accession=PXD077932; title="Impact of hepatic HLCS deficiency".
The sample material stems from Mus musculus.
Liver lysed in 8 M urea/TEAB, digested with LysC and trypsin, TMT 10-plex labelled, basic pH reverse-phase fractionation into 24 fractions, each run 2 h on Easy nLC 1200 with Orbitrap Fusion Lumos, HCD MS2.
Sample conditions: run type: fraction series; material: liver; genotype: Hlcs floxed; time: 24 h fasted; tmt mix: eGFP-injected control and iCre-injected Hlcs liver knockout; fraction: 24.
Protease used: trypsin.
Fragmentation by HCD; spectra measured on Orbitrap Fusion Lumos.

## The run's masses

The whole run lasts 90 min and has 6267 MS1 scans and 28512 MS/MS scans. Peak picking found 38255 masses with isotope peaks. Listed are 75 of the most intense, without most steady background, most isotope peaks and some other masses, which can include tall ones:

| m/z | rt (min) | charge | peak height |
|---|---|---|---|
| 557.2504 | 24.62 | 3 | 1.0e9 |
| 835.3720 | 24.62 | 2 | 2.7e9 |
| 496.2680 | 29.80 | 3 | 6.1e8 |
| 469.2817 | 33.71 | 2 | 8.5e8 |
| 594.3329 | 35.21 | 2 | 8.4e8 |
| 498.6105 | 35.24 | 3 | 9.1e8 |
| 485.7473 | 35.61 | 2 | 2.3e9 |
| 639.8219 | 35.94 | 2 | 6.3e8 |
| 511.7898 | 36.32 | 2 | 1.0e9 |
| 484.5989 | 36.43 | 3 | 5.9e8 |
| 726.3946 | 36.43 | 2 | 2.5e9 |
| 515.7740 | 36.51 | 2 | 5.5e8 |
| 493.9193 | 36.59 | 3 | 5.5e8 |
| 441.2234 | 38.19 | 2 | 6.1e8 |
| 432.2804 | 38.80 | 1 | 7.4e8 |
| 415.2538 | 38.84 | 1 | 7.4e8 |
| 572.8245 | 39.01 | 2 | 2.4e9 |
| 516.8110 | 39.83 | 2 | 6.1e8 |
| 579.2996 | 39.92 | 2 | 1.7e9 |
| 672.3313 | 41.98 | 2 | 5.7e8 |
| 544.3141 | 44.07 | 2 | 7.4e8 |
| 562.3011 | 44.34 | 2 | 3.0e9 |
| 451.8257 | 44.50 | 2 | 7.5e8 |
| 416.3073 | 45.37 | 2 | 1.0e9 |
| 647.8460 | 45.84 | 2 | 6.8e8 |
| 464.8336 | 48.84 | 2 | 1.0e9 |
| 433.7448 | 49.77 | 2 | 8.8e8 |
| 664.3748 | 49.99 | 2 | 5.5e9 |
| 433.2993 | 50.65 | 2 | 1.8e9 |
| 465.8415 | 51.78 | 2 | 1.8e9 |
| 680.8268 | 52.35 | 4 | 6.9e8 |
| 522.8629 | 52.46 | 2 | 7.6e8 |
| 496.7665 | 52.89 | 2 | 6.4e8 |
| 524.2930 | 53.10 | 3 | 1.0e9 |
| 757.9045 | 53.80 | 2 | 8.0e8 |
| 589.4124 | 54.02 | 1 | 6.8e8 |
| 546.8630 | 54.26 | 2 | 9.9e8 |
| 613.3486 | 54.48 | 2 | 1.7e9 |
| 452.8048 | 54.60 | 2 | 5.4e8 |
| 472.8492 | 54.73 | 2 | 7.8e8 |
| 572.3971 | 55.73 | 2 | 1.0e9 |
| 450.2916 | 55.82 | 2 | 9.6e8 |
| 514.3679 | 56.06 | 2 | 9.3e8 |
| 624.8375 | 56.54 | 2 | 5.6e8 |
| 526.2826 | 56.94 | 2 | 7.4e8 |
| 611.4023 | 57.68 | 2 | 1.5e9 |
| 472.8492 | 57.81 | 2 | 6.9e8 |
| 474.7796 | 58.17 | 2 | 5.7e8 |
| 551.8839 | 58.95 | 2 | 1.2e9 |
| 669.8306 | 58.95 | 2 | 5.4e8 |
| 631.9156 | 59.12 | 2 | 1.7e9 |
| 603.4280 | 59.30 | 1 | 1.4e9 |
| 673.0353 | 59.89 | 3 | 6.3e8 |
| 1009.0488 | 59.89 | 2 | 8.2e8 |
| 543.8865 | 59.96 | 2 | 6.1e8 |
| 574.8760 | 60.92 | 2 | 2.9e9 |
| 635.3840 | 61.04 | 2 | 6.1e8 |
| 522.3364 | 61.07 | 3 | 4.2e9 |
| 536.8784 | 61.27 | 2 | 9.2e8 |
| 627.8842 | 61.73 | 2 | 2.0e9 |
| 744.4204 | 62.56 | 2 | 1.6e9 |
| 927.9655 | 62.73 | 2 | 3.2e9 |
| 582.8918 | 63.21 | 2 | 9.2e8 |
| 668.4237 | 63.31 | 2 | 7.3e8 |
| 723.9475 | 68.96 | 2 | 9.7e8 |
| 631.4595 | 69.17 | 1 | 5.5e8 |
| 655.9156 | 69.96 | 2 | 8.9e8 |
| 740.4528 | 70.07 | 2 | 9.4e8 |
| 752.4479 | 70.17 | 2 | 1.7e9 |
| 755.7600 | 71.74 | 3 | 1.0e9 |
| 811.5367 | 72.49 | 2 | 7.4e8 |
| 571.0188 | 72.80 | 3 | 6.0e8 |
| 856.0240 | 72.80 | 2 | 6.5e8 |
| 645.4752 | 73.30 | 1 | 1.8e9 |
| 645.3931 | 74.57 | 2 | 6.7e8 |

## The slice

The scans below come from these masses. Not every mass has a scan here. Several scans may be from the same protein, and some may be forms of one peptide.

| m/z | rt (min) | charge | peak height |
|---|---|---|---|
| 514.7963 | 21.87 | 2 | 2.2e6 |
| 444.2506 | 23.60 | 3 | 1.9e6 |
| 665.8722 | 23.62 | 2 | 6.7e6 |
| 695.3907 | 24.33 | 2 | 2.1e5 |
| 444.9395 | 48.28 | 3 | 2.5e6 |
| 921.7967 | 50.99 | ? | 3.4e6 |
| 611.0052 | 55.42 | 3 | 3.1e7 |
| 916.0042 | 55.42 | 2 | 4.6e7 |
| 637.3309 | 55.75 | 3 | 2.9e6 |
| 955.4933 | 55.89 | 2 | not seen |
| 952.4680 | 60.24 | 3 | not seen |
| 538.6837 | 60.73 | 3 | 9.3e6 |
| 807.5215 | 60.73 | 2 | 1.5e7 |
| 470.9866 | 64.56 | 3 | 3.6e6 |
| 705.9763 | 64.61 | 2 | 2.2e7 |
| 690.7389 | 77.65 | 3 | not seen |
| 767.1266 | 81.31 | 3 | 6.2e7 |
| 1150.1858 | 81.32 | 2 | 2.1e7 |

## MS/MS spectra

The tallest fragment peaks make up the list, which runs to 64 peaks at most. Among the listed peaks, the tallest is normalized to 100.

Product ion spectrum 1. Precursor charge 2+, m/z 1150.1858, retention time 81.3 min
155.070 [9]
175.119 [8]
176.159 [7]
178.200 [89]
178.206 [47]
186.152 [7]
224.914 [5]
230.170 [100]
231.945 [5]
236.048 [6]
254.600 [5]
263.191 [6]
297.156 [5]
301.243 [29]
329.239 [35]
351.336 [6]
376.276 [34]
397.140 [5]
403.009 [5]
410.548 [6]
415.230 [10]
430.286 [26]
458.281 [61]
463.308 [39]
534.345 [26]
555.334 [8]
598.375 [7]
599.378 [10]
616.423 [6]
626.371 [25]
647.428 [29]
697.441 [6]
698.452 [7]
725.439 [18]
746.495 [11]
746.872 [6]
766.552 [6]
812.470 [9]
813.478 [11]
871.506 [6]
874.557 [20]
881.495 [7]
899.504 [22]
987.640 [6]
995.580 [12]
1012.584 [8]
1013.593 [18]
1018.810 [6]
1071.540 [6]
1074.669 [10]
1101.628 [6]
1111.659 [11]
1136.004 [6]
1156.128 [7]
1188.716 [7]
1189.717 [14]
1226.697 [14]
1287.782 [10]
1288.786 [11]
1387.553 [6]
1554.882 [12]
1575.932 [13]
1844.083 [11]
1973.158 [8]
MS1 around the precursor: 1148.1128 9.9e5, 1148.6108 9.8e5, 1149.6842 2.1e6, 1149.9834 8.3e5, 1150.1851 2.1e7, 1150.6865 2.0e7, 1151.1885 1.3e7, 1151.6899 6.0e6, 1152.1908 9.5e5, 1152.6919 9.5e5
Suggested sequence: [TMT6plex]-VEPAVSSIVNSIQVLASK[TMT6plex]
Posterior probability: 99%
Next best: none
Protein: Ribosome-binding protein 1 (Rrbp1, Q99PL5)
Peaks accounted for:
155.070 [9] <unknown>
175.119 [8] <unknown>
176.159 [7] <unknown>
178.200 [89] <unknown>
178.206 [47] <unknown>
186.152 [7] <unknown>
224.914 [5] <unknown>
230.170 [100] <intact tag>
231.945 [5] <unknown>
236.048 [6] <unknown>
254.600 [5] <unknown>
263.191 [6] <unknown>
297.156 [5] <unknown>
301.243 [29] <a(1)>
329.239 [35] <b(1)>
351.336 [6] <unknown>
376.276 [34] <y(1)>
397.140 [5] <unknown>
403.009 [5] <unknown>
410.548 [6] <unknown>
415.230 [10] <unknown>
430.286 [26] <a(2)>
458.281 [61] <b(2)>
463.308 [39] <y(2)>
534.345 [26] <y(3)>
555.334 [8] <b(3)>
598.375 [7] <a(4)>
599.378 [10] <unknown>
616.423 [6] <unknown>
626.371 [25] <b(4)>
647.428 [29] <y(4)>
697.441 [6] <a(5)>
698.452 [7] <unknown>
725.439 [18] <b(5)>
746.495 [11] <y(5)>
746.872 [6] <unknown>
766.552 [6] <unknown>
812.470 [9] <b(6)>
813.478 [11] <unknown>
871.506 [6] <a(7)>
874.557 [20] <y(6)>
881.495 [7] <b(7)-H2O>
899.504 [22] <b(7)>
987.640 [6] <y(7)>
995.580 [12] <unknown>
1012.584 [8] <b(8)>
1013.593 [18] <unknown>
1018.810 [6] <unknown>
1071.540 [6] <unknown>
1074.669 [10] <y(8)>
1101.628 [6] <unknown>
1111.659 [11] <b(9)>
1136.004 [6] <unknown>
1156.128 [7] <unknown>
1188.716 [7] <y(9)>
1189.717 [14] <unknown>
1226.697 [14] <unknown>
1287.782 [10] <y(10)>
1288.786 [11] <y(10) M+1>
1387.553 [6] <unknown>
1554.882 [12] <unknown>
1575.932 [13] <unknown>
1844.083 [11] <unknown>
1973.158 [8] <unknown>

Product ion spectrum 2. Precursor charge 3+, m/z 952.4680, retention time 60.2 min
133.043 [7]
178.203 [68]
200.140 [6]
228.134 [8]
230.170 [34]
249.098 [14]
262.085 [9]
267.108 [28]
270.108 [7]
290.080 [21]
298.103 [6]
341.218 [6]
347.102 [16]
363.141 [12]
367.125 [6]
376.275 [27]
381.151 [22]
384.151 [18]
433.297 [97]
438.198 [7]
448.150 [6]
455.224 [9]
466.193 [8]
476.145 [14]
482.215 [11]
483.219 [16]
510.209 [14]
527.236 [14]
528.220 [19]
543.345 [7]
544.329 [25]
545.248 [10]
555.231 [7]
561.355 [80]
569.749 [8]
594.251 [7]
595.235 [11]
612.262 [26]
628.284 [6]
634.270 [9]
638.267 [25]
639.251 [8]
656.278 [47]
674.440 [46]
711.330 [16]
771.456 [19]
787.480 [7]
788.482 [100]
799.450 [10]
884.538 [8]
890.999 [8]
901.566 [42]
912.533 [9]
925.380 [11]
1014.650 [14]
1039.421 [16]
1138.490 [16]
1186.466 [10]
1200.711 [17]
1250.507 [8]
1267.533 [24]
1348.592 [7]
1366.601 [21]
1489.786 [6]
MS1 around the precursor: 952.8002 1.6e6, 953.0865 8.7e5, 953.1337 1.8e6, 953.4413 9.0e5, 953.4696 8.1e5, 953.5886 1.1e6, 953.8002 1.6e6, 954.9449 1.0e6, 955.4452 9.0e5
Suggested sequence: EHNFQPGDNVEVC[Carbamidomethyl]EGELINLQGK[TMT6plex]
Posterior probability: 99%
Next best: none
Protein: Transcription elongation factor SPT5 (Supt5h, O55201)
Peaks accounted for:
133.043 [7] <imm. C(cam)>
178.203 [68] <unknown>
200.140 [6] <IN-CO internal>
228.134 [8] <IN internal>
230.170 [34] <intact tag>
249.098 [14] <b(2)-H2O>
262.085 [9] <C[Carbamidomethyl]E-CO internal>
267.108 [28] <b(2)>
270.108 [7] <PGD internal>
290.080 [21] <C[Carbamidomethyl]E internal>
298.103 [6] <unknown>
341.218 [6] <LIN internal>
347.102 [16] <C[Carbamidomethyl]EG internal>
363.141 [12] <b(3)-H2O>
367.125 [6] <unknown>
376.275 [27] <y(1)>
381.151 [22] <b(3)>
384.151 [18] <PGDN internal>
433.297 [97] <y(2)>
438.198 [7] <unknown>
448.150 [6] <unknown>
455.224 [9] <unknown>
466.193 [8] <unknown>
476.145 [14] <C[Carbamidomethyl]EGE internal>
482.215 [11] <unknown>
483.219 [16] <PGDNV internal>
510.209 [14] <b(4)-H2O>
527.236 [14] <HNFQ internal>
528.220 [19] <b(4)>
543.345 [7] <y(3)-H2O>
544.329 [25] <y(3)-NH3>
545.248 [10] <unknown>
555.231 [7] <unknown>
561.355 [80] <y(3)>
569.749 [8] <b(10)++>
594.251 [7] <unknown>
595.235 [11] <unknown>
612.262 [26] <PGDNVE internal>
628.284 [6] <a(5)>
634.270 [9] <b(11)++>
638.267 [25] <b(5)-H2O>
639.251 [8] <b(5)-NH3>
656.278 [47] <b(5)>
674.440 [46] <y(4)>
711.330 [16] <unknown>
771.456 [19] <y(5)-NH3>
787.480 [7] <unknown>
788.482 [100] <y(5)>
799.450 [10] <unknown>
884.538 [8] <y(6)-NH3>
890.999 [8] <unknown>
901.566 [42] <y(6)>
912.533 [9] <unknown>
925.380 [11] <b(8)>
1014.650 [14] <y(7)>
1039.421 [16] <b(9)>
1138.490 [16] <b(10)>
1186.466 [10] <unknown>
1200.711 [17] <y(9)>
1250.507 [8] <b(11)-NH3>
1267.533 [24] <b(11)>
1348.592 [7] <b(12)-H2O>
1366.601 [21] <b(12)>
1489.786 [6] <y(11)>

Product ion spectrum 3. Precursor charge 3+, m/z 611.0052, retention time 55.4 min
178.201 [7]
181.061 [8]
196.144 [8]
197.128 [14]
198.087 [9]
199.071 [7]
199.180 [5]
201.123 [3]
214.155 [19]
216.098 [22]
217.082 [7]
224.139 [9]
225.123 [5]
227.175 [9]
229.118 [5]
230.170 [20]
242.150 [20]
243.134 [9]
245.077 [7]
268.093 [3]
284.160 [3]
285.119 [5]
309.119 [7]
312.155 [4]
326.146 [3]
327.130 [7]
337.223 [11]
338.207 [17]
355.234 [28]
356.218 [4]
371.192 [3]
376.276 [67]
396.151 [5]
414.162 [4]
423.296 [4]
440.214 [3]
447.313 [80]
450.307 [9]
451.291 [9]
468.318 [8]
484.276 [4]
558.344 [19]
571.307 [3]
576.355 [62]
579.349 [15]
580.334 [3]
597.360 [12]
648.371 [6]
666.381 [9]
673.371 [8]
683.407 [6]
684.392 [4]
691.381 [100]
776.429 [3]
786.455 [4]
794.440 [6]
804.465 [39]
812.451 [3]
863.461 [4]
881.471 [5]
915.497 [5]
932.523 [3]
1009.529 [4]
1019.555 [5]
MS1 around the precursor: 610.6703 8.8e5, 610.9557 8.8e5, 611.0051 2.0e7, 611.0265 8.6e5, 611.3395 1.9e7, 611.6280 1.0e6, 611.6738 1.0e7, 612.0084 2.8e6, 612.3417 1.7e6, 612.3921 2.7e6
Suggested sequence: QLLLESQSQLDEAK[TMT6plex]
Posterior probability: 99%
Next best: none
Protein: Ribosome-binding protein 1 (Rrbp1, Q99PL5)
Peaks accounted for:
178.201 [7] <unknown>
181.061 [8] <unknown>
196.144 [8] <unknown>
197.128 [14] <unknown>
198.087 [9] <SQ-H2O internal>
199.071 [7] <ES-H2O internal>
199.180 [5] <LL-CO internal>
201.123 [3] <LD-CO internal>
214.155 [19] <a(2)>
216.098 [22] <SQ internal>
217.082 [7] <ES internal>
224.139 [9] <b(2)-H2O>
225.123 [5] <b(2)-NH3>
227.175 [9] <LL internal>
229.118 [5] <LD internal>
230.170 [20] <intact tag>
242.150 [20] <b(2)>
243.134 [9] <LE internal>
245.077 [7] <DE internal>
268.093 [3] <unknown>
284.160 [3] <unknown>
285.119 [5] <unknown>
309.119 [7] <unknown>
312.155 [4] <unknown>
326.146 [3] <unknown>
327.130 [7] <unknown>
337.223 [11] <b(3)-H2O>
338.207 [17] <b(3)-NH3>
355.234 [28] <b(3)>
356.218 [4] <LLE internal>
371.192 [3] <unknown>
376.276 [67] <y(1)>
396.151 [5] <unknown>
414.162 [4] <unknown>
423.296 [4] <unknown>
440.214 [3] <unknown>
447.313 [80] <y(2)>
450.307 [9] <b(4)-H2O>
451.291 [9] <b(4)-NH3>
468.318 [8] <b(4)>
484.276 [4] <unknown>
558.344 [19] <y(3)-H2O>
571.307 [3] <unknown>
576.355 [62] <y(3)>
579.349 [15] <b(5)-H2O>
580.334 [3] <b(5)-NH3>
597.360 [12] <b(5)>
648.371 [6] <unknown>
666.381 [9] <b(6)-H2O>
673.371 [8] <y(4)-H2O>
683.407 [6] <unknown>
684.392 [4] <b(6)>
691.381 [100] <y(4)>
776.429 [3] <unknown>
786.455 [4] <y(5)-H2O>
794.440 [6] <b(7)-H2O>
804.465 [39] <y(5)>
812.451 [3] <b(7)>
863.461 [4] <unknown>
881.471 [5] <b(8)-H2O>
915.497 [5] <y(6)-NH3>
932.523 [3] <y(6)>
1009.529 [4] <b(9)-H2O>
1019.555 [5] <y(7)>

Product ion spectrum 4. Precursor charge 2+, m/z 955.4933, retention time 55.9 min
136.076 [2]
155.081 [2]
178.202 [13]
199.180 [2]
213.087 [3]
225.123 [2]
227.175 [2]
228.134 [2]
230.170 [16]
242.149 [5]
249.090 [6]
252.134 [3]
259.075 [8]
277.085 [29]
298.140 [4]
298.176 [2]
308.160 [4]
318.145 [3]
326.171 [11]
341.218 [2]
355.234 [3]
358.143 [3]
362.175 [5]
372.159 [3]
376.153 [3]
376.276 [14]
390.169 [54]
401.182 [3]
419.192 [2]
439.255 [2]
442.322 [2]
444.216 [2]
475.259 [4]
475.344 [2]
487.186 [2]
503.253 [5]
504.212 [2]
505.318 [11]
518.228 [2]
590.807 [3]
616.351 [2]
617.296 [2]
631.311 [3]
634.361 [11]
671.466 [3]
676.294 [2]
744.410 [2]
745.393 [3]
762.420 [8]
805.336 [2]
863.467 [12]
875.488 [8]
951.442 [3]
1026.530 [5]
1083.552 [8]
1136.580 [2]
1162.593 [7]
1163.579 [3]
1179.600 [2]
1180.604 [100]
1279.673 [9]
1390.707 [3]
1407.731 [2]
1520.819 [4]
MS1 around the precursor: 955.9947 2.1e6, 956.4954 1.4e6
Suggested sequence: M[Oxidation]EIIQVPGYTQEEK[TMT6plex]
Posterior probability: 99%
Next best: none
Protein: Lon protease homolog 2, peroxisomal (Lonp2, Q9DBN5)
Peaks accounted for:
136.076 [2] <imm. Y>
155.081 [2] <PG internal>
178.202 [13] <unknown>
199.180 [2] <II-CO internal>
213.087 [3] <b(2)-CH4SO>
225.123 [2] <unknown>
227.175 [2] <II internal>
228.134 [2] <QV internal>
230.170 [16] <intact tag>
242.149 [5] <IQ internal>
249.090 [6] <a(2)>
252.134 [3] <unknown>
259.075 [8] <b(2)-H2O>
277.085 [29] <b(2)>
298.140 [4] <unknown>
298.176 [2] <unknown>
308.160 [4] <unknown>
318.145 [3] <PGY internal>
326.171 [11] <b(3)-CH4SO>
341.218 [2] <IQV internal>
355.234 [3] <IIQ internal>
358.143 [3] <unknown>
362.175 [5] <a(3)>
372.159 [3] <b(3)-H2O>
376.153 [3] <unknown>
376.276 [14] <y(1)>
390.169 [54] <b(3)>
401.182 [3] <unknown>
419.192 [2] <PGYT internal>
439.255 [2] <b(4)-CH4SO>
442.322 [2] <unknown>
444.216 [2] <unknown>
475.259 [4] <a(4)>
475.344 [2] <unknown>
487.186 [2] <unknown>
503.253 [5] <b(4)>
504.212 [2] <unknown>
505.318 [11] <y(2)>
518.228 [2] <unknown>
590.807 [3] <y(8)++>
616.351 [2] <y(3)-H2O>
617.296 [2] <unknown>
631.311 [3] <b(5)>
634.361 [11] <y(3)>
671.466 [3] <unknown>
676.294 [2] <PGYTQE internal>
744.410 [2] <y(4)-H2O>
745.393 [3] <y(4)-NH3>
762.420 [8] <y(4)>
805.336 [2] <unknown>
863.467 [12] <y(5)>
875.488 [8] <unknown>
951.442 [3] <unknown>
1026.530 [5] <y(6)>
1083.552 [8] <y(7)>
1136.580 [2] <unknown>
1162.593 [7] <y(8)-H2O>
1163.579 [3] <y(8)-NH3>
1179.600 [2] <unknown>
1180.604 [100] <y(8)>
1279.673 [9] <y(9)>
1390.707 [3] <y(10)-NH3>
1407.731 [2] <y(10)>
1520.819 [4] <y(11)>

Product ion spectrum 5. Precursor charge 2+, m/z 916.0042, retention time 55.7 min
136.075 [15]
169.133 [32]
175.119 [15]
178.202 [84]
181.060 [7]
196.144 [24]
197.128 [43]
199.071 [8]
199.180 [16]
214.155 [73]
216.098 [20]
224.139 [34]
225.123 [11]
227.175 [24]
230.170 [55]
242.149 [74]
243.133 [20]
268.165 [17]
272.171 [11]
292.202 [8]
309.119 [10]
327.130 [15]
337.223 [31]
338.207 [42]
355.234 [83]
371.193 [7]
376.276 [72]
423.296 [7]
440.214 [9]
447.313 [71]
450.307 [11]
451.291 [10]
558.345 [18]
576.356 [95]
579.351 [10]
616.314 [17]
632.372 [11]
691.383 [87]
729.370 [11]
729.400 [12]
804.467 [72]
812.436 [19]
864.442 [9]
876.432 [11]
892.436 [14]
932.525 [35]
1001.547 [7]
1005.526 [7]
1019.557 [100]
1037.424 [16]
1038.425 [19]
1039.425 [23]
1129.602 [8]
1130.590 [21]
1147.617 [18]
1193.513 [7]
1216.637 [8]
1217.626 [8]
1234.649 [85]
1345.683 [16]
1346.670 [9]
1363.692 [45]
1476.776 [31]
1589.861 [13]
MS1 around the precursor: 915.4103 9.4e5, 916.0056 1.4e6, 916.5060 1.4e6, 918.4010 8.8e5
The same neutral mass as scan 3, at another charge and at about the same time. Recurring here: scan 3's b(3), y(1), y(2), y(3), y(4), y(5), y(6) and y(7).
Suggested sequence: QLLLESQSQLDEAK[TMT6plex]
Posterior probability: 99%
Next best: none
Protein: Ribosome-binding protein 1 (Rrbp1, Q99PL5)
Peaks accounted for:
136.075 [15] <unknown>
169.133 [32] <unknown>
175.119 [15] <unknown>
178.202 [84] <unknown>
181.060 [7] <unknown>
196.144 [24] <unknown>
197.128 [43] <unknown>
199.071 [8] <unknown>
199.180 [16] <LL-CO internal>
214.155 [73] <a(2)>
216.098 [20] <SQ internal>
224.139 [34] <b(2)-H2O>
225.123 [11] <b(2)-NH3>
227.175 [24] <LL internal>
230.170 [55] <intact tag>
242.149 [74] <b(2)>
243.133 [20] <LE internal>
268.165 [17] <unknown>
272.171 [11] <unknown>
292.202 [8] <unknown>
309.119 [10] <unknown>
327.130 [15] <unknown>
337.223 [31] <b(3)-H2O>
338.207 [42] <b(3)-NH3>
355.234 [83] <b(3)>
371.193 [7] <unknown>
376.276 [72] <y(1)>
423.296 [7] <unknown>
440.214 [9] <unknown>
447.313 [71] <y(2)>
450.307 [11] <b(4)-H2O>
451.291 [10] <b(4)-NH3>
558.345 [18] <y(3)-H2O>
576.356 [95] <y(3)>
579.351 [10] <b(5)-H2O>
616.314 [17] <unknown>
632.372 [11] <unknown>
691.383 [87] <y(4)>
729.370 [11] <unknown>
729.400 [12] <unknown>
804.467 [72] <y(5)>
812.436 [19] <unknown>
864.442 [9] <unknown>
876.432 [11] <unknown>
892.436 [14] <unknown>
932.525 [35] <y(6)>
1001.547 [7] <y(7)-H2O>
1005.526 [7] <unknown>
1019.557 [100] <y(7)>
1037.424 [16] <unknown>
1038.425 [19] <unknown>
1039.425 [23] <unknown>
1129.602 [8] <y(8)-H2O>
1130.590 [21] <y(8)-NH3>
1147.617 [18] <y(8)>
1193.513 [7] <unknown>
1216.637 [8] <y(9)-H2O>
1217.626 [8] <y(9)-NH3>
1234.649 [85] <y(9)>
1345.683 [16] <y(10)-H2O>
1346.670 [9] <y(10)-NH3>
1363.692 [45] <y(10)>
1476.776 [31] <y(11)>
1589.861 [13] <y(12)>

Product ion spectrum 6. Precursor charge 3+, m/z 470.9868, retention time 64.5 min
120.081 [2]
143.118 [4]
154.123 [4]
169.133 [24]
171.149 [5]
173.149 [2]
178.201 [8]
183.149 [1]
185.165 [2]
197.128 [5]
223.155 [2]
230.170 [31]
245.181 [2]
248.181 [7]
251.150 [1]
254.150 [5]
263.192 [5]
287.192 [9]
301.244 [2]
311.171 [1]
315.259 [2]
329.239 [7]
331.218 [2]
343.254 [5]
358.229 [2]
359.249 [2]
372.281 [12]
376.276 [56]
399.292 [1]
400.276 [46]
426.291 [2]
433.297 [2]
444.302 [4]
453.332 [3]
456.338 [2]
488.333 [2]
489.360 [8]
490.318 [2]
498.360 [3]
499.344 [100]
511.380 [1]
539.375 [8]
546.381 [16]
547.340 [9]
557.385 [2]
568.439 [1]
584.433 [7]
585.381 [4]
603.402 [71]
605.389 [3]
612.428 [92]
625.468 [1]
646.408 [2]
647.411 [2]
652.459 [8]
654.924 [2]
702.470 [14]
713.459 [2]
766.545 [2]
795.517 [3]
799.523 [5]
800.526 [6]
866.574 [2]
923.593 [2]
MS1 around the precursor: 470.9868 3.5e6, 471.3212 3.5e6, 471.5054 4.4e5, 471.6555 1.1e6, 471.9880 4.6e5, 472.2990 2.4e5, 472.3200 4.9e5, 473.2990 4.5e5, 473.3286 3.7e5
Suggested sequence: [TMT6plex]-GLVLPVGGIK[TMT6plex]
Posterior probability: 99%
Next best: none
Protein: Lon protease homolog 2, peroxisomal (Lonp2, Q9DBN5)
Peaks accounted for:
120.081 [2] <unknown>
143.118 [4] <unknown>
154.123 [4] <unknown>
169.133 [24] <PV-CO internal>
171.149 [5] <unknown>
173.149 [2] <unknown>
178.201 [8] <unknown>
183.149 [1] <unknown>
185.165 [2] <unknown>
197.128 [5] <PV internal>
223.155 [2] <unknown>
230.170 [31] <intact tag>
245.181 [2] <y(2)++>
248.181 [7] <unknown>
251.150 [1] <unknown>
254.150 [5] <PVG internal>
263.192 [5] <unknown>
287.192 [9] <b(1)>
301.244 [2] <unknown>
311.171 [1] <PVGG internal>
315.259 [2] <unknown>
329.239 [7] <unknown>
331.218 [2] <unknown>
343.254 [5] <unknown>
358.229 [2] <unknown>
359.249 [2] <y(1)-NH3>
372.281 [12] <a(2)>
376.276 [56] <y(1)>
399.292 [1] <unknown>
400.276 [46] <b(2)>
426.291 [2] <unknown>
433.297 [2] <unknown>
444.302 [4] <unknown>
453.332 [3] <unknown>
456.338 [2] <unknown>
488.333 [2] <unknown>
489.360 [8] <y(2)>
490.318 [2] <unknown>
498.360 [3] <unknown>
499.344 [100] <b(3)>
511.380 [1] <unknown>
539.375 [8] <unknown>
546.381 [16] <y(3)>
547.340 [9] <unknown>
557.385 [2] <unknown>
568.439 [1] <unknown>
584.433 [7] <a(4)>
585.381 [4] <unknown>
603.402 [71] <y(4)>
605.389 [3] <unknown>
612.428 [92] <b(4)>
625.468 [1] <unknown>
646.408 [2] <unknown>
647.411 [2] <unknown>
652.459 [8] <unknown>
654.924 [2] <unknown>
702.470 [14] <y(5)>
713.459 [2] <unknown>
766.545 [2] <unknown>
795.517 [3] <unknown>
799.523 [5] <y(6)>
800.526 [6] <unknown>
866.574 [2] <unknown>
923.593 [2] <unknown>

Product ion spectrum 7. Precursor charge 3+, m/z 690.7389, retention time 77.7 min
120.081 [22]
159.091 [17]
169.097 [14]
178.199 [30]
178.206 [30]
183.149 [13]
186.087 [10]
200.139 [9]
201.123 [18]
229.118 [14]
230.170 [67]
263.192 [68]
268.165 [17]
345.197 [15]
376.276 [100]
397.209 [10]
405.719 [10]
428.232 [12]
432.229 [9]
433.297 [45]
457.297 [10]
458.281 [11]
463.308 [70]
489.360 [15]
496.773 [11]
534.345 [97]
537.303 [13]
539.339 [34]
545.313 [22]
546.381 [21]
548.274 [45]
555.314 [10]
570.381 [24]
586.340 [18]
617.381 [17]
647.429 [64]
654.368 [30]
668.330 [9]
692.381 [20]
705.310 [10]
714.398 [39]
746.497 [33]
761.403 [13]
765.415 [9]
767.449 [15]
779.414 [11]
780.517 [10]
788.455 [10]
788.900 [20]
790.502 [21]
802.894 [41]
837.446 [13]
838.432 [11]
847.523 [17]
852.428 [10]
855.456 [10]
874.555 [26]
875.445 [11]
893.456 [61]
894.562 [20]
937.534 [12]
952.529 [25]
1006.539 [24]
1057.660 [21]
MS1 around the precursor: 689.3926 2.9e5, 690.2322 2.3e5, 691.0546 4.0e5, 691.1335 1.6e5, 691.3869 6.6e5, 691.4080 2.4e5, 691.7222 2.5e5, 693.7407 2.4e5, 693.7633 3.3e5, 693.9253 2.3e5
Compared with scan 1, the neutral mass is about 229.16 Da lighter. The peaks in common include scan 1's y(1), y(2), y(3), y(4), y(5) and y(6). Moved by the same mass: that scan's b(2) to 229.12, b(4) to 397.21.
Suggested sequence: VEPAVSSIVNSIQVLASK[TMT6plex]
Posterior probability: 90%
Next best: none
Protein: Ribosome-binding protein 1 (Rrbp1, Q99PL5)
Peaks accounted for:
120.081 [22] <unknown>
159.091 [17] <unknown>
169.097 [14] <unknown>
178.199 [30] <unknown>
178.206 [30] <unknown>
183.149 [13] <unknown>
186.087 [10] <unknown>
200.139 [9] <unknown>
201.123 [18] <a(2)>
229.118 [14] <b(2)>
230.170 [67] <intact tag>
263.192 [68] <unknown>
268.165 [17] <PAV internal>
345.197 [15] <unknown>
376.276 [100] <y(1)>
397.209 [10] <b(4)>
405.719 [10] <unknown>
428.232 [12] <unknown>
432.229 [9] <unknown>
433.297 [45] <unknown>
457.297 [10] <unknown>
458.281 [11] <unknown>
463.308 [70] <y(2)>
489.360 [15] <unknown>
496.773 [11] <unknown>
534.345 [97] <y(3)>
537.303 [13] <unknown>
539.339 [34] <unknown>
545.313 [22] <unknown>
546.381 [21] <unknown>
548.274 [45] <unknown>
555.314 [10] <PAVSSI internal>
570.381 [24] <unknown>
586.340 [18] <unknown>
617.381 [17] <unknown>
647.429 [64] <y(4)>
654.368 [30] <unknown>
668.330 [9] <unknown>
692.381 [20] <unknown>
705.310 [10] <unknown>
714.398 [39] <unknown>
746.497 [33] <y(5)>
761.403 [13] <unknown>
765.415 [9] <b(8)-H2O>
767.449 [15] <unknown>
779.414 [11] <unknown>
780.517 [10] <unknown>
788.455 [10] <unknown>
788.900 [20] <unknown>
790.502 [21] <unknown>
802.894 [41] <unknown>
837.446 [13] <unknown>
838.432 [11] <unknown>
847.523 [17] <unknown>
852.428 [10] <unknown>
855.456 [10] <unknown>
874.555 [26] <y(6)>
875.445 [11] <unknown>
893.456 [61] <unknown>
894.562 [20] <unknown>
937.534 [12] <unknown>
952.529 [25] <unknown>
1006.539 [24] <unknown>
1057.660 [21] <unknown>

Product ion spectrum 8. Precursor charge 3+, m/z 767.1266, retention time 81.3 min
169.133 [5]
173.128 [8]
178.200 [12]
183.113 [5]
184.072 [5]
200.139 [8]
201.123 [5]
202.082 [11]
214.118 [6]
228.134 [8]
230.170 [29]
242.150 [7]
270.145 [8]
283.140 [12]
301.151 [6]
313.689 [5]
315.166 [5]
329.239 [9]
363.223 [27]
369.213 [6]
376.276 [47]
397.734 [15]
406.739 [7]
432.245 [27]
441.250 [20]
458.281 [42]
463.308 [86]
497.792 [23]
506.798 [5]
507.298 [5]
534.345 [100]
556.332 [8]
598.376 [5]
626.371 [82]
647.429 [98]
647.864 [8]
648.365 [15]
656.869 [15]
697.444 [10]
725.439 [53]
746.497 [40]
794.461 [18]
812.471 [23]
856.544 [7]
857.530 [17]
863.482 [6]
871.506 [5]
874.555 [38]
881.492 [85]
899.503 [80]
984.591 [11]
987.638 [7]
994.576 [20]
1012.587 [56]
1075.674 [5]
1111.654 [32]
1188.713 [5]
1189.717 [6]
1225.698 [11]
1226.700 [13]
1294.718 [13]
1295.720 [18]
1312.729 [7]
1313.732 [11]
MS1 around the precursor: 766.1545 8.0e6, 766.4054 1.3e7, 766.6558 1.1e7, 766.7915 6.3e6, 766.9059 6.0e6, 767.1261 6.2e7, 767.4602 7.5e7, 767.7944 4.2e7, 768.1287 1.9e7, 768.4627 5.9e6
Same neutral mass as scan 1, at another charge and at about the same time. Recurring here: scan 1's y(1), y(2), y(3), y(4), y(5), y(6), y(7) and y(9).
Suggested sequence: [TMT6plex]-VEPAVSSIVNSIQVLASK[TMT6plex]
Posterior probability: 99%
Next best: none
Protein: Ribosome-binding protein 1 (Rrbp1, Q99PL5)
Peaks accounted for:
169.133 [5] <unknown>
173.128 [8] <SI-CO internal>
178.200 [12] <unknown>
183.113 [5] <SI-H2O internal>
184.072 [5] <NS-H2O internal>
200.139 [8] <QV-CO internal>
201.123 [5] <SI internal>
202.082 [11] <NS internal>
214.118 [6] <VN internal>
228.134 [8] <QV internal>
230.170 [29] <intact tag>
242.150 [7] <IQ internal>
270.145 [8] <unknown>
283.140 [12] <VNS-H2O internal>
301.151 [6] <VNS internal>
313.689 [5] <unknown>
315.166 [5] <NSI internal>
329.239 [9] <b(1)>
363.223 [27] <unknown>
369.213 [6] <unknown>
376.276 [47] <y(1)>
397.734 [15] <unknown>
406.739 [7] <unknown>
432.245 [27] <unknown>
441.250 [20] <unknown>
458.281 [42] <b(2)>
463.308 [86] <y(2)>
497.792 [23] <unknown>
506.798 [5] <unknown>
507.298 [5] <unknown>
534.345 [100] <y(3)>
556.332 [8] <unknown>
598.376 [5] <a(4)>
626.371 [82] <b(4)>
647.429 [98] <y(4)>
647.864 [8] <unknown>
648.365 [15] <unknown>
656.869 [15] <unknown>
697.444 [10] <a(5)>
725.439 [53] <b(5)>
746.497 [40] <y(5)>
794.461 [18] <b(6)-H2O>
812.471 [23] <b(6)>
856.544 [7] <y(6)-H2O>
857.530 [17] <y(6)-NH3>
863.482 [6] <unknown>
871.506 [5] <a(7)>
874.555 [38] <y(6)>
881.492 [85] <b(7)-H2O>
899.503 [80] <b(7)>
984.591 [11] <a(8)>
987.638 [7] <y(7)>
994.576 [20] <b(8)-H2O>
1012.587 [56] <b(8)>
1075.674 [5] <unknown>
1111.654 [32] <b(9)>
1188.713 [5] <y(9)>
1189.717 [6] <y(9) M+1>
1225.698 [11] <b(10)>
1226.700 [13] <b(10) M+1>
1294.718 [13] <b(11)-H2O>
1295.720 [18] <b(11)-H2O M+1>
1312.729 [7] <b(11)>
1313.732 [11] <b(11) M+1>

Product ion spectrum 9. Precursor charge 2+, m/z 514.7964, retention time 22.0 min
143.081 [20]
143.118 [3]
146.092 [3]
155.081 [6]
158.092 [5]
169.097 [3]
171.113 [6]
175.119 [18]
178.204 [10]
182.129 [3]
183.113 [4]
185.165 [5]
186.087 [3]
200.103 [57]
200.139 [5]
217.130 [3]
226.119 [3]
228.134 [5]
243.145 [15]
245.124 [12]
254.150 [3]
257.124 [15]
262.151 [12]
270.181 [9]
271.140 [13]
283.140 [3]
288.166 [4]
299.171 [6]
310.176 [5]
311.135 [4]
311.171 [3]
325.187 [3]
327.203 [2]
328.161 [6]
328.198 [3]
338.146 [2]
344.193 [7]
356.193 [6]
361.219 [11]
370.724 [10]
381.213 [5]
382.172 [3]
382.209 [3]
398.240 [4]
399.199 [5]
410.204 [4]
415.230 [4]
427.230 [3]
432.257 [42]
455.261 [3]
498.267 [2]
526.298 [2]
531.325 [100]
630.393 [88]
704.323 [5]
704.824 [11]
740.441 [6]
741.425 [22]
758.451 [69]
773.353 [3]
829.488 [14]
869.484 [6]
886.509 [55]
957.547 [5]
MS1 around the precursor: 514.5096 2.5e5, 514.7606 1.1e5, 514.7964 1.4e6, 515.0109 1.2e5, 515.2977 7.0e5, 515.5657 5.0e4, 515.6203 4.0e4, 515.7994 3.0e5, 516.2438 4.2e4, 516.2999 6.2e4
Suggested sequence: AAGAQVVAVSR
Posterior probability: 99%
Next best: none
Protein: L-xylulose reductase (Dcxr, Q91X52)
Peaks accounted for:
143.081 [20] <b(2)>
143.118 [3] <VA-CO internal>
146.092 [3] <unknown>
155.081 [6] <unknown>
158.092 [5] <y(1)-NH3>
169.097 [3] <unknown>
171.113 [6] <VA internal>
175.119 [18] <y(1)>
178.204 [10] <unknown>
182.129 [3] <unknown>
183.113 [4] <unknown>
185.165 [5] <unknown>
186.087 [3] <unknown>
200.103 [57] <b(3)>
200.139 [5] <QV-CO internal>
217.130 [3] <unknown>
226.119 [3] <unknown>
228.134 [5] <QV internal>
243.145 [15] <a(4)>
245.124 [12] <y(2)-NH3>
254.150 [3] <unknown>
257.124 [15] <GAQ internal>
262.151 [12] <y(2)>
270.181 [9] <VVA internal>
271.140 [13] <b(4)>
283.140 [3] <unknown>
288.166 [4] <unknown>
299.171 [6] <AQV internal>
310.176 [5] <unknown>
311.135 [4] <unknown>
311.171 [3] <unknown>
325.187 [3] <unknown>
327.203 [2] <QVV internal>
328.161 [6] <AGAQ internal>
328.198 [3] <unknown>
338.146 [2] <unknown>
344.193 [7] <y(3)-NH3>
356.193 [6] <GAQV internal>
361.219 [11] <y(3)>
370.724 [10] <y(7)-H2O++>
381.213 [5] <unknown>
382.172 [3] <b(5)-NH3>
382.209 [3] <unknown>
398.240 [4] <AQVV internal>
399.199 [5] <b(5)>
410.204 [4] <unknown>
415.230 [4] <y(4)-NH3>
427.230 [3] <unknown>
432.257 [42] <y(4)>
455.261 [3] <unknown>
498.267 [2] <b(6)>
526.298 [2] <unknown>
531.325 [100] <y(5)>
630.393 [88] <y(6)>
704.323 [5] <unknown>
704.824 [11] <unknown>
740.441 [6] <y(7)-H2O>
741.425 [22] <y(7)-NH3>
758.451 [69] <y(7)>
773.353 [3] <unknown>
829.488 [14] <y(8)>
869.484 [6] <y(9)-NH3>
886.509 [55] <y(9)>
957.547 [5] <y(10)>

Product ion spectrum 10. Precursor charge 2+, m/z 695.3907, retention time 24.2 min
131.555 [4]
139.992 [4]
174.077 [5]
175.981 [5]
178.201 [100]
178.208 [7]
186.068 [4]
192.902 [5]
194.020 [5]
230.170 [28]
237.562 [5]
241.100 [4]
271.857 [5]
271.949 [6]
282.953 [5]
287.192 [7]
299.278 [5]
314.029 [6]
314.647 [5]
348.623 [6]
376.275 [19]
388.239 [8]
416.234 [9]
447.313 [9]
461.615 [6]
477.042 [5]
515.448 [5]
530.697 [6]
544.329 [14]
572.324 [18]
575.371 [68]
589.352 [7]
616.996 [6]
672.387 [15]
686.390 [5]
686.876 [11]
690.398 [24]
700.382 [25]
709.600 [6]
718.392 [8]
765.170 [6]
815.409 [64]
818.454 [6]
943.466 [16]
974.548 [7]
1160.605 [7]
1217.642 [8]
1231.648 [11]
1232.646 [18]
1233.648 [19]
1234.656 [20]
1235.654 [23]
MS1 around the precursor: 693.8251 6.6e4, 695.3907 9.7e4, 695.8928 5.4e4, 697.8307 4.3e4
Suggested sequence: [TMT6plex]-GEGVQN[Deamidated]QAK[TMT6plex]
Posterior probability: 99%
Next best: none
Protein: Ribosome-binding protein 1 (Rrbp1, Q99PL5)
Peaks accounted for:
131.555 [4] <unknown>
139.992 [4] <unknown>
174.077 [5] <unknown>
175.981 [5] <unknown>
178.201 [100] <unknown>
178.208 [7] <unknown>
186.068 [4] <unknown>
192.902 [5] <unknown>
194.020 [5] <unknown>
230.170 [28] <intact tag>
237.562 [5] <unknown>
241.100 [4] <unknown>
271.857 [5] <unknown>
271.949 [6] <unknown>
282.953 [5] <unknown>
287.192 [7] <b(1)>
299.278 [5] <unknown>
314.029 [6] <unknown>
314.647 [5] <unknown>
348.623 [6] <unknown>
376.275 [19] <y(1)>
388.239 [8] <a(2)>
416.234 [9] <b(2)>
447.313 [9] <y(2)>
461.615 [6] <unknown>
477.042 [5] <unknown>
515.448 [5] <unknown>
530.697 [6] <unknown>
544.329 [14] <a(4)>
572.324 [18] <b(4)>
575.371 [68] <y(3)>
589.352 [7] <unknown>
616.996 [6] <unknown>
672.387 [15] <y(4)-H2O>
686.390 [5] <precursor-H2O++>
686.876 [11] <precursor-NH3++>
690.398 [24] <y(4)>
700.382 [25] <b(5)>
709.600 [6] <unknown>
718.392 [8] <unknown>
765.170 [6] <unknown>
815.409 [64] <b(6)>
818.454 [6] <y(5)>
943.466 [16] <b(7)>
974.548 [7] <y(7)>
1160.605 [7] <unknown>
1217.642 [8] <unknown>
1231.648 [11] <unknown>
1232.646 [18] <unknown>
1233.648 [19] <unknown>
1234.656 [20] <unknown>
1235.654 [23] <unknown>

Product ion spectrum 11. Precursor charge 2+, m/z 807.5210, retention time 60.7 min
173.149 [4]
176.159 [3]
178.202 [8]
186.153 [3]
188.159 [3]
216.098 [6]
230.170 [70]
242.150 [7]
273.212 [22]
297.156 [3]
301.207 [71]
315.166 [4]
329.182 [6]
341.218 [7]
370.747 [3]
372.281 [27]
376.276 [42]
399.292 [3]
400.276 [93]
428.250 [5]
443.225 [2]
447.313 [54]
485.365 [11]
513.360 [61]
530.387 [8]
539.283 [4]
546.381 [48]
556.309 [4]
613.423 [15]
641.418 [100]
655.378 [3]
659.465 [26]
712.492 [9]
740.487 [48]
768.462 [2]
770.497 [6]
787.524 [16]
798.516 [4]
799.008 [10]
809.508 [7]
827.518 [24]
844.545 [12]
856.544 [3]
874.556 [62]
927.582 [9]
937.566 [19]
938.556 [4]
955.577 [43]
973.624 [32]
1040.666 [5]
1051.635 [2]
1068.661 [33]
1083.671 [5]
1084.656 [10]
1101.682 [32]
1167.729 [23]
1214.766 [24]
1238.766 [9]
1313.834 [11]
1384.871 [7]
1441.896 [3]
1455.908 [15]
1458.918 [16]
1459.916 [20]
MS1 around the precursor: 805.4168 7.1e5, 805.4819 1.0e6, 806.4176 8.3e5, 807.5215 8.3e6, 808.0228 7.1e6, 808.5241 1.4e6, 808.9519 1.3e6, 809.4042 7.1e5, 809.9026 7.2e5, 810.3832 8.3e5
Suggested sequence: [TMT6plex]-AVIQVSQIVAK[TMT6plex]
Posterior probability: 99%
Next best: none
Protein: L-xylulose reductase (Dcxr, Q91X52)
Peaks accounted for:
173.149 [4] <unknown>
176.159 [3] <unknown>
178.202 [8] <unknown>
186.153 [3] <unknown>
188.159 [3] <unknown>
216.098 [6] <SQ internal>
230.170 [70] <intact tag>
242.150 [7] <IQ internal>
273.212 [22] <a(1)>
297.156 [3] <QVS-H2O internal>
301.207 [71] <b(1)>
315.166 [4] <QVS internal>
329.182 [6] <SQI internal>
341.218 [7] <VIQ internal>
370.747 [3] <unknown>
372.281 [27] <a(2)>
376.276 [42] <y(1)>
399.292 [3] <unknown>
400.276 [93] <b(2)>
428.250 [5] <IQVS internal>
443.225 [2] <QVSQ internal>
447.313 [54] <y(2)>
485.365 [11] <a(3)>
513.360 [61] <b(3)>
530.387 [8] <unknown>
539.283 [4] <unknown>
546.381 [48] <y(3)>
556.309 [4] <unknown>
613.423 [15] <a(4)>
641.418 [100] <b(4)>
655.378 [3] <unknown>
659.465 [26] <y(4)>
712.492 [9] <a(5)>
740.487 [48] <b(5)>
768.462 [2] <unknown>
770.497 [6] <y(5)-NH3>
787.524 [16] <y(5)>
798.516 [4] <precursor-H2O++>
799.008 [10] <precursor-NH3++>
809.508 [7] <b(6)-H2O>
827.518 [24] <b(6)>
844.545 [12] <unknown>
856.544 [3] <y(6)-H2O>
874.556 [62] <y(6)>
927.582 [9] <a(7)>
937.566 [19] <b(7)-H2O>
938.556 [4] <b(7)-NH3>
955.577 [43] <b(7)>
973.624 [32] <y(7)>
1040.666 [5] <a(8)>
1051.635 [2] <b(8)-NH3>
1068.661 [33] <b(8)>
1083.671 [5] <y(8)-H2O>
1084.656 [10] <y(8)-NH3>
1101.682 [32] <y(8)>
1167.729 [23] <b(9)>
1214.766 [24] <y(9)>
1238.766 [9] <b(10)>
1313.834 [11] <y(10)>
1384.871 [7] <unknown>
1441.896 [3] <unknown>
1455.908 [15] <unknown>
1458.918 [16] <unknown>
1459.916 [20] <unknown>

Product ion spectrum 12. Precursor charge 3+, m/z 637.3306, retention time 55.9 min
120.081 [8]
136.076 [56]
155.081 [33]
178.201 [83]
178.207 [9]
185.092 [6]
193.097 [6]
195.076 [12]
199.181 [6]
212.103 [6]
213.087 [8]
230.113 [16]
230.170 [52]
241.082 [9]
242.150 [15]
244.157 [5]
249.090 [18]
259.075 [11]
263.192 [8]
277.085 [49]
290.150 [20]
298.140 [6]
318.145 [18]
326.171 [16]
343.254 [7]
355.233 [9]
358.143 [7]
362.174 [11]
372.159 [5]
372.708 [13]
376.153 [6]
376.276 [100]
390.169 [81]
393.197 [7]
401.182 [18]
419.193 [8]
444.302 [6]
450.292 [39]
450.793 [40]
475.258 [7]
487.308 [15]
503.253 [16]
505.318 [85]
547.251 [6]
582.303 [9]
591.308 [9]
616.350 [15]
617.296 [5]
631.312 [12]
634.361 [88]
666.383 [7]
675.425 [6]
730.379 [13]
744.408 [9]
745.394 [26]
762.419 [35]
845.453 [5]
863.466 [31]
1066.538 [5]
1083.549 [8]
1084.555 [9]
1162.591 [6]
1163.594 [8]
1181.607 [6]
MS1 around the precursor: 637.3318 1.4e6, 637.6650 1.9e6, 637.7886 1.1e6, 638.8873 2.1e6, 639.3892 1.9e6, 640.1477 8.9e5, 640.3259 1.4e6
The same neutral mass as scan 4, at another charge and at about the same time. Recurring here: scan 4's b(4), b(5), y(1), y(2), y(3), y(4), y(5) and y(7).
Suggested sequence: M[Oxidation]EIIQVPGYTQEEK[TMT6plex]
Posterior probability: 99%
Next best: none
Protein: Lon protease homolog 2, peroxisomal (Lonp2, Q9DBN5)
Peaks accounted for:
120.081 [8] <unknown>
136.076 [56] <imm. Y>
155.081 [33] <PG internal>
178.201 [83] <unknown>
178.207 [9] <unknown>
185.092 [6] <unknown>
193.097 [6] <unknown>
195.076 [12] <unknown>
199.181 [6] <unknown>
212.103 [6] <TQ-H2O internal>
213.087 [8] <b(2)-CH4SO>
230.113 [16] <TQ internal>
230.170 [52] <intact tag>
241.082 [9] <unknown>
242.150 [15] <IQ internal>
244.157 [5] <y(2)-H2O++>
249.090 [18] <a(2)>
259.075 [11] <b(2)-H2O>
263.192 [8] <unknown>
277.085 [49] <b(2)>
290.150 [20] <unknown>
298.140 [6] <unknown>
318.145 [18] <PGY internal>
326.171 [16] <b(3)-CH4SO>
343.254 [7] <unknown>
355.233 [9] <IIQ internal>
358.143 [7] <unknown>
362.174 [11] <a(3)>
372.159 [5] <b(3)-H2O>
372.708 [13] <y(4)-H2O++>
376.153 [6] <unknown>
376.276 [100] <y(1)>
390.169 [81] <b(3)>
393.197 [7] <unknown>
401.182 [18] <unknown>
419.193 [8] <PGYT internal>
444.302 [6] <unknown>
450.292 [39] <unknown>
450.793 [40] <unknown>
475.258 [7] <a(4)>
487.308 [15] <y(2)-H2O>
503.253 [16] <b(4)>
505.318 [85] <y(2)>
547.251 [6] <PGYTQ internal>
582.303 [9] <unknown>
591.308 [9] <unknown>
616.350 [15] <y(3)-H2O>
617.296 [5] <unknown>
631.312 [12] <b(5)>
634.361 [88] <y(3)>
666.383 [7] <b(6)-CH4SO>
675.425 [6] <unknown>
730.379 [13] <b(6)>
744.408 [9] <y(4)-H2O>
745.394 [26] <y(4)-NH3>
762.419 [35] <y(4)>
845.453 [5] <y(5)-H2O>
863.466 [31] <y(5)>
1066.538 [5] <unknown>
1083.549 [8] <y(7)>
1084.555 [9] <y(7) M+1>
1162.591 [6] <y(8)-H2O>
1163.594 [8] <y(8)-H2O M+1>
1181.607 [6] <unknown>

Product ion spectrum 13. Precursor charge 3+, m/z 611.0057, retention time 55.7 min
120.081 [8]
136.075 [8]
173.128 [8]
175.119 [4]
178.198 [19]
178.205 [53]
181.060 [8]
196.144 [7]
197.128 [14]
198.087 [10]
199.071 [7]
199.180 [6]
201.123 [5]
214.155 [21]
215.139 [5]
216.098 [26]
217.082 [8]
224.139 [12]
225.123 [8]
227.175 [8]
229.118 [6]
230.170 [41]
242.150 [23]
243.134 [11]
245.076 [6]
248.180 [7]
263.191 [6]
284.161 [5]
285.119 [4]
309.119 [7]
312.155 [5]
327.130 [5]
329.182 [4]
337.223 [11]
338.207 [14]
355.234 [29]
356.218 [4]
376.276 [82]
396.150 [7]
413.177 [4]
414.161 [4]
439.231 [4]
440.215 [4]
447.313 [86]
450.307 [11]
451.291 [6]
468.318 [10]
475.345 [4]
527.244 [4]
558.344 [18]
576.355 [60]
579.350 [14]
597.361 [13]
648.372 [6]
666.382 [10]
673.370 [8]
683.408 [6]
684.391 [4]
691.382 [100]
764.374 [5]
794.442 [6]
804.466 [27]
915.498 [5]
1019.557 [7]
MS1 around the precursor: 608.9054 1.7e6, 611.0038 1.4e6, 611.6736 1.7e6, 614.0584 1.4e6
Same neutral mass as scan 5, at another charge and at about the same time. Recurring here: scan 5's b(2), b(3), y(1), y(2), y(3), y(4), y(5) and y(7).
Suggested sequence: QLLLESQSQLDEAK[TMT6plex]
Posterior probability: 99%
Next best: none
Protein: Ribosome-binding protein 1 (Rrbp1, Q99PL5)
Peaks accounted for:
120.081 [8] <unknown>
136.075 [8] <unknown>
173.128 [8] <unknown>
175.119 [4] <unknown>
178.198 [19] <unknown>
178.205 [53] <unknown>
181.060 [8] <unknown>
196.144 [7] <unknown>
197.128 [14] <unknown>
198.087 [10] <SQ-H2O internal>
199.071 [7] <ES-H2O internal>
199.180 [6] <LL-CO internal>
201.123 [5] <LD-CO internal>
214.155 [21] <a(2)>
215.139 [5] <LE-CO internal>
216.098 [26] <SQ internal>
217.082 [8] <ES internal>
224.139 [12] <b(2)-H2O>
225.123 [8] <b(2)-NH3>
227.175 [8] <LL internal>
229.118 [6] <LD internal>
230.170 [41] <intact tag>
242.150 [23] <b(2)>
243.134 [11] <LE internal>
245.076 [6] <DE internal>
248.180 [7] <unknown>
263.191 [6] <unknown>
284.161 [5] <unknown>
285.119 [4] <unknown>
309.119 [7] <unknown>
312.155 [5] <unknown>
327.130 [5] <unknown>
329.182 [4] <SQL internal>
337.223 [11] <b(3)-H2O>
338.207 [14] <b(3)-NH3>
355.234 [29] <b(3)>
356.218 [4] <LLE internal>
376.276 [82] <y(1)>
396.150 [7] <unknown>
413.177 [4] <unknown>
414.161 [4] <unknown>
439.231 [4] <unknown>
440.215 [4] <unknown>
447.313 [86] <y(2)>
450.307 [11] <b(4)-H2O>
451.291 [6] <b(4)-NH3>
468.318 [10] <b(4)>
475.345 [4] <unknown>
527.244 [4] <unknown>
558.344 [18] <y(3)-H2O>
576.355 [60] <y(3)>
579.350 [14] <b(5)-H2O>
597.361 [13] <b(5)>
648.372 [6] <unknown>
666.382 [10] <b(6)-H2O>
673.370 [8] <y(4)-H2O>
683.408 [6] <unknown>
684.391 [4] <b(6)>
691.382 [100] <y(4)>
764.374 [5] <unknown>
794.442 [6] <b(7)-H2O>
804.466 [27] <y(5)>
915.498 [5] <y(6)-NH3>
1019.557 [7] <y(7)>

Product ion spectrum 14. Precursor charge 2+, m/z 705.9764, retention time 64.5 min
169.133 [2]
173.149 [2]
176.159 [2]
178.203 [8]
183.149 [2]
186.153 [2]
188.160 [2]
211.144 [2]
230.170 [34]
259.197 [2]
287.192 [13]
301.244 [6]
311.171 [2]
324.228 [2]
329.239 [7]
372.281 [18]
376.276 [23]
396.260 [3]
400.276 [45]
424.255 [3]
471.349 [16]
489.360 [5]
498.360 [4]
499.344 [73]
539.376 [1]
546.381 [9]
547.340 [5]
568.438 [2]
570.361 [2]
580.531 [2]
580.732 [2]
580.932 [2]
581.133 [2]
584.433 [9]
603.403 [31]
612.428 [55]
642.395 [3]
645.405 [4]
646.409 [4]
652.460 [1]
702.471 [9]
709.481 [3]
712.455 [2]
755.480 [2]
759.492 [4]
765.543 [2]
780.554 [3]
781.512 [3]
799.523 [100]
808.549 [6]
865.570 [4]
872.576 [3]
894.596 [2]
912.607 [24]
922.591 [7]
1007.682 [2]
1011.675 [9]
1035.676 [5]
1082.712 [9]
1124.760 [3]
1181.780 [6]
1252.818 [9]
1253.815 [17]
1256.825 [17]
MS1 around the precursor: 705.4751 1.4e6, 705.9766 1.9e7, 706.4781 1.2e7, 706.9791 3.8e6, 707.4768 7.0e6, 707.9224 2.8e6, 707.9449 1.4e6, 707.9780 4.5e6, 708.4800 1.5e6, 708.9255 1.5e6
Same neutral mass as scan 6, in a different charge state and at about the same time. Shared peaks include that scan's b(3), b(4), y(1), y(2), y(3), y(4), y(5) and y(6).
Suggested sequence: [TMT6plex]-GLVLPVGGIK[TMT6plex]
Posterior probability: 99%
Next best: none
Protein: Lon protease homolog 2, peroxisomal (Lonp2, Q9DBN5)
Peaks accounted for:
169.133 [2] <unknown>
173.149 [2] <unknown>
176.159 [2] <unknown>
178.203 [8] <unknown>
183.149 [2] <LP-CO internal>
186.153 [2] <unknown>
188.160 [2] <unknown>
211.144 [2] <LP internal>
230.170 [34] <intact tag>
259.197 [2] <a(1)>
287.192 [13] <b(1)>
301.244 [6] <unknown>
311.171 [2] <PVGG internal>
324.228 [2] <unknown>
329.239 [7] <unknown>
372.281 [18] <a(2)>
376.276 [23] <y(1)>
396.260 [3] <unknown>
400.276 [45] <b(2)>
424.255 [3] <PVGGI internal>
471.349 [16] <a(3)>
489.360 [5] <y(2)>
498.360 [4] <unknown>
499.344 [73] <b(3)>
539.376 [1] <unknown>
546.381 [9] <y(3)>
547.340 [5] <unknown>
568.438 [2] <unknown>
570.361 [2] <unknown>
580.531 [2] <unknown>
580.732 [2] <unknown>
580.932 [2] <unknown>
581.133 [2] <unknown>
584.433 [9] <a(4)>
603.403 [31] <y(4)>
612.428 [55] <b(4)>
642.395 [3] <unknown>
645.405 [4] <unknown>
646.409 [4] <unknown>
652.460 [1] <unknown>
702.471 [9] <y(5)>
709.481 [3] <b(5)>
712.455 [2] <unknown>
755.480 [2] <unknown>
759.492 [4] <unknown>
765.543 [2] <unknown>
780.554 [3] <a(6)>
781.512 [3] <unknown>
799.523 [100] <y(6)>
808.549 [6] <b(6)>
865.570 [4] <b(7)>
872.576 [3] <unknown>
894.596 [2] <a(8)>
912.607 [24] <y(7)>
922.591 [7] <b(8)>
1007.682 [2] <a(9)>
1011.675 [9] <y(8)>
1035.676 [5] <b(9)>
1082.712 [9] <unknown>
1124.760 [3] <y(9)>
1181.780 [6] <unknown>
1252.818 [9] <unknown>
1253.815 [17] <unknown>
1256.825 [17] <unknown>

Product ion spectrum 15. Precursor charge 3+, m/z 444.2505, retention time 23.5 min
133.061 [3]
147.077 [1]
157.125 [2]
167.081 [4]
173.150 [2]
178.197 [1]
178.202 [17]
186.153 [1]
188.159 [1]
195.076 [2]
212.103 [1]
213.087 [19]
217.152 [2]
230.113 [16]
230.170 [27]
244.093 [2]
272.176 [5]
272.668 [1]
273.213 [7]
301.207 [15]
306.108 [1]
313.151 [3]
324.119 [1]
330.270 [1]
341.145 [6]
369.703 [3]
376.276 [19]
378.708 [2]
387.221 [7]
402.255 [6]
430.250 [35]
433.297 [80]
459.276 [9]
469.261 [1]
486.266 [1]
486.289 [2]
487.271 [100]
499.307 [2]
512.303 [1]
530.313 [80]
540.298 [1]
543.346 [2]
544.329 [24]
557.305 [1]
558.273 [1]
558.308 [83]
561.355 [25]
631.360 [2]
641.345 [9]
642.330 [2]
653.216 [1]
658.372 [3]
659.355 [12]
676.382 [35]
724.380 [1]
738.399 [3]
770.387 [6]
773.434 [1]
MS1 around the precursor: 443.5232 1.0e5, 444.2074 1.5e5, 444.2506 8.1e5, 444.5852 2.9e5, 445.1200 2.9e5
Suggested sequence: [TMT6plex]-AEGAPN[Deamidated]QGK[TMT6plex]
Posterior probability: 99%
Next best: none
Protein: Ribosome-binding protein 1 (Rrbp1, Q99PL5)
Peaks accounted for:
133.061 [3] <unknown>
147.077 [1] <unknown>
157.125 [2] <unknown>
167.081 [4] <unknown>
173.150 [2] <unknown>
178.197 [1] <unknown>
178.202 [17] <unknown>
186.153 [1] <unknown>
188.159 [1] <unknown>
195.076 [2] <unknown>
212.103 [1] <unknown>
213.087 [19] <PN[Deamidated] internal>
217.152 [2] <y(2)++>
230.113 [16] <unknown>
230.170 [27] <intact tag>
244.093 [2] <N[Deamidated]Q internal>
272.176 [5] <unknown>
272.668 [1] <y(3)-NH3++>
273.213 [7] <a(1)>
301.207 [15] <b(1)>
306.108 [1] <unknown>
313.151 [3] <unknown>
324.119 [1] <unknown>
330.270 [1] <unknown>
341.145 [6] <PN[Deamidated]Q internal>
369.703 [3] <unknown>
376.276 [19] <y(1)>
378.708 [2] <y(5)-NH3++>
387.221 [7] <y(5)++>
402.255 [6] <a(2)>
430.250 [35] <b(2)>
433.297 [80] <y(2)>
459.276 [9] <a(3)>
469.261 [1] <b(3)-H2O>
486.266 [1] <unknown>
486.289 [2] <unknown>
487.271 [100] <b(3)>
499.307 [2] <unknown>
512.303 [1] <unknown>
530.313 [80] <a(4)>
540.298 [1] <b(4)-H2O>
543.346 [2] <y(3)-H2O>
544.329 [24] <y(3)-NH3>
557.305 [1] <unknown>
558.273 [1] <unknown>
558.308 [83] <b(4)>
561.355 [25] <y(3)>
631.360 [2] <unknown>
641.345 [9] <unknown>
642.330 [2] <unknown>
653.216 [1] <unknown>
658.372 [3] <y(4)-H2O>
659.355 [12] <y(4)-NH3>
676.382 [35] <y(4)>
724.380 [1] <unknown>
738.399 [3] <unknown>
770.387 [6] <b(6)>
773.434 [1] <y(5)>

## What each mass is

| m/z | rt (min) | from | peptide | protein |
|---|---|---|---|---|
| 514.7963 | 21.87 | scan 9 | AAGAQVVAVSR | Dcxr |
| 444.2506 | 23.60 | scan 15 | [TMT6plex]-AEGAPN[Deamidated]QGK[TMT6plex] | Rrbp1 |
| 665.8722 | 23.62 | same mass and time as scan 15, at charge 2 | [TMT6plex]-AEGAPN[Deamidated]QGK[TMT6plex] | Rrbp1 |
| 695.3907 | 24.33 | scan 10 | [TMT6plex]-GEGVQN[Deamidated]QAK[TMT6plex] | Rrbp1 |
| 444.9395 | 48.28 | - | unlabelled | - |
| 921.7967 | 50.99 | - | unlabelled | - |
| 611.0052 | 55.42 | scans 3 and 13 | QLLLESQSQLDEAK[TMT6plex] | Rrbp1 |
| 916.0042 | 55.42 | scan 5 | QLLLESQSQLDEAK[TMT6plex] | Rrbp1 |
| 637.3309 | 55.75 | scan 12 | M[Oxidation]EIIQVPGYTQEEK[TMT6plex] | Lonp2 |
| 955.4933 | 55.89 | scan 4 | M[Oxidation]EIIQVPGYTQEEK[TMT6plex] | Lonp2 |
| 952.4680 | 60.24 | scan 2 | EHNFQPGDNVEVC[Carbamidomethyl]EGELINLQGK[TMT6plex] | Supt5h |
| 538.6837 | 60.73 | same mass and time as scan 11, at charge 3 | [TMT6plex]-AVIQVSQIVAK[TMT6plex] | Dcxr |
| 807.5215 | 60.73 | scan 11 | [TMT6plex]-AVIQVSQIVAK[TMT6plex] | Dcxr |
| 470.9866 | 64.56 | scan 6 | [TMT6plex]-GLVLPVGGIK[TMT6plex] | Lonp2 |
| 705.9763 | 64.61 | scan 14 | [TMT6plex]-GLVLPVGGIK[TMT6plex] | Lonp2 |
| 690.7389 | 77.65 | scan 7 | VEPAVSSIVNSIQVLASK[TMT6plex] | Rrbp1 |
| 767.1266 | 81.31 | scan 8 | [TMT6plex]-VEPAVSSIVNSIQVLASK[TMT6plex] | Rrbp1 |
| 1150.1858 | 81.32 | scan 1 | [TMT6plex]-VEPAVSSIVNSIQVLASK[TMT6plex] | Rrbp1 |

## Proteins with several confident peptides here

- Scans 1, 3, 5, 7, 8, 10, 13 and 15: 4 peptides of Ribosome-binding protein 1 (Rrbp1, Q99PL5). These scans cover residues 149-166, 371-379, 773-781 and 1427-1440 of its 1605 residues.
- Scans 4, 6, 12 and 14: 2 peptides of Lon protease homolog 2, peroxisomal (Lonp2, Q9DBN5). These scans cover residues 505-518 and 775-784 of its 852 residues.
- Scans 9 and 11: 2 peptides of L-xylulose reductase (Dcxr, Q91X52). These scans cover residues 29-39 and 110-120 of its 244 residues.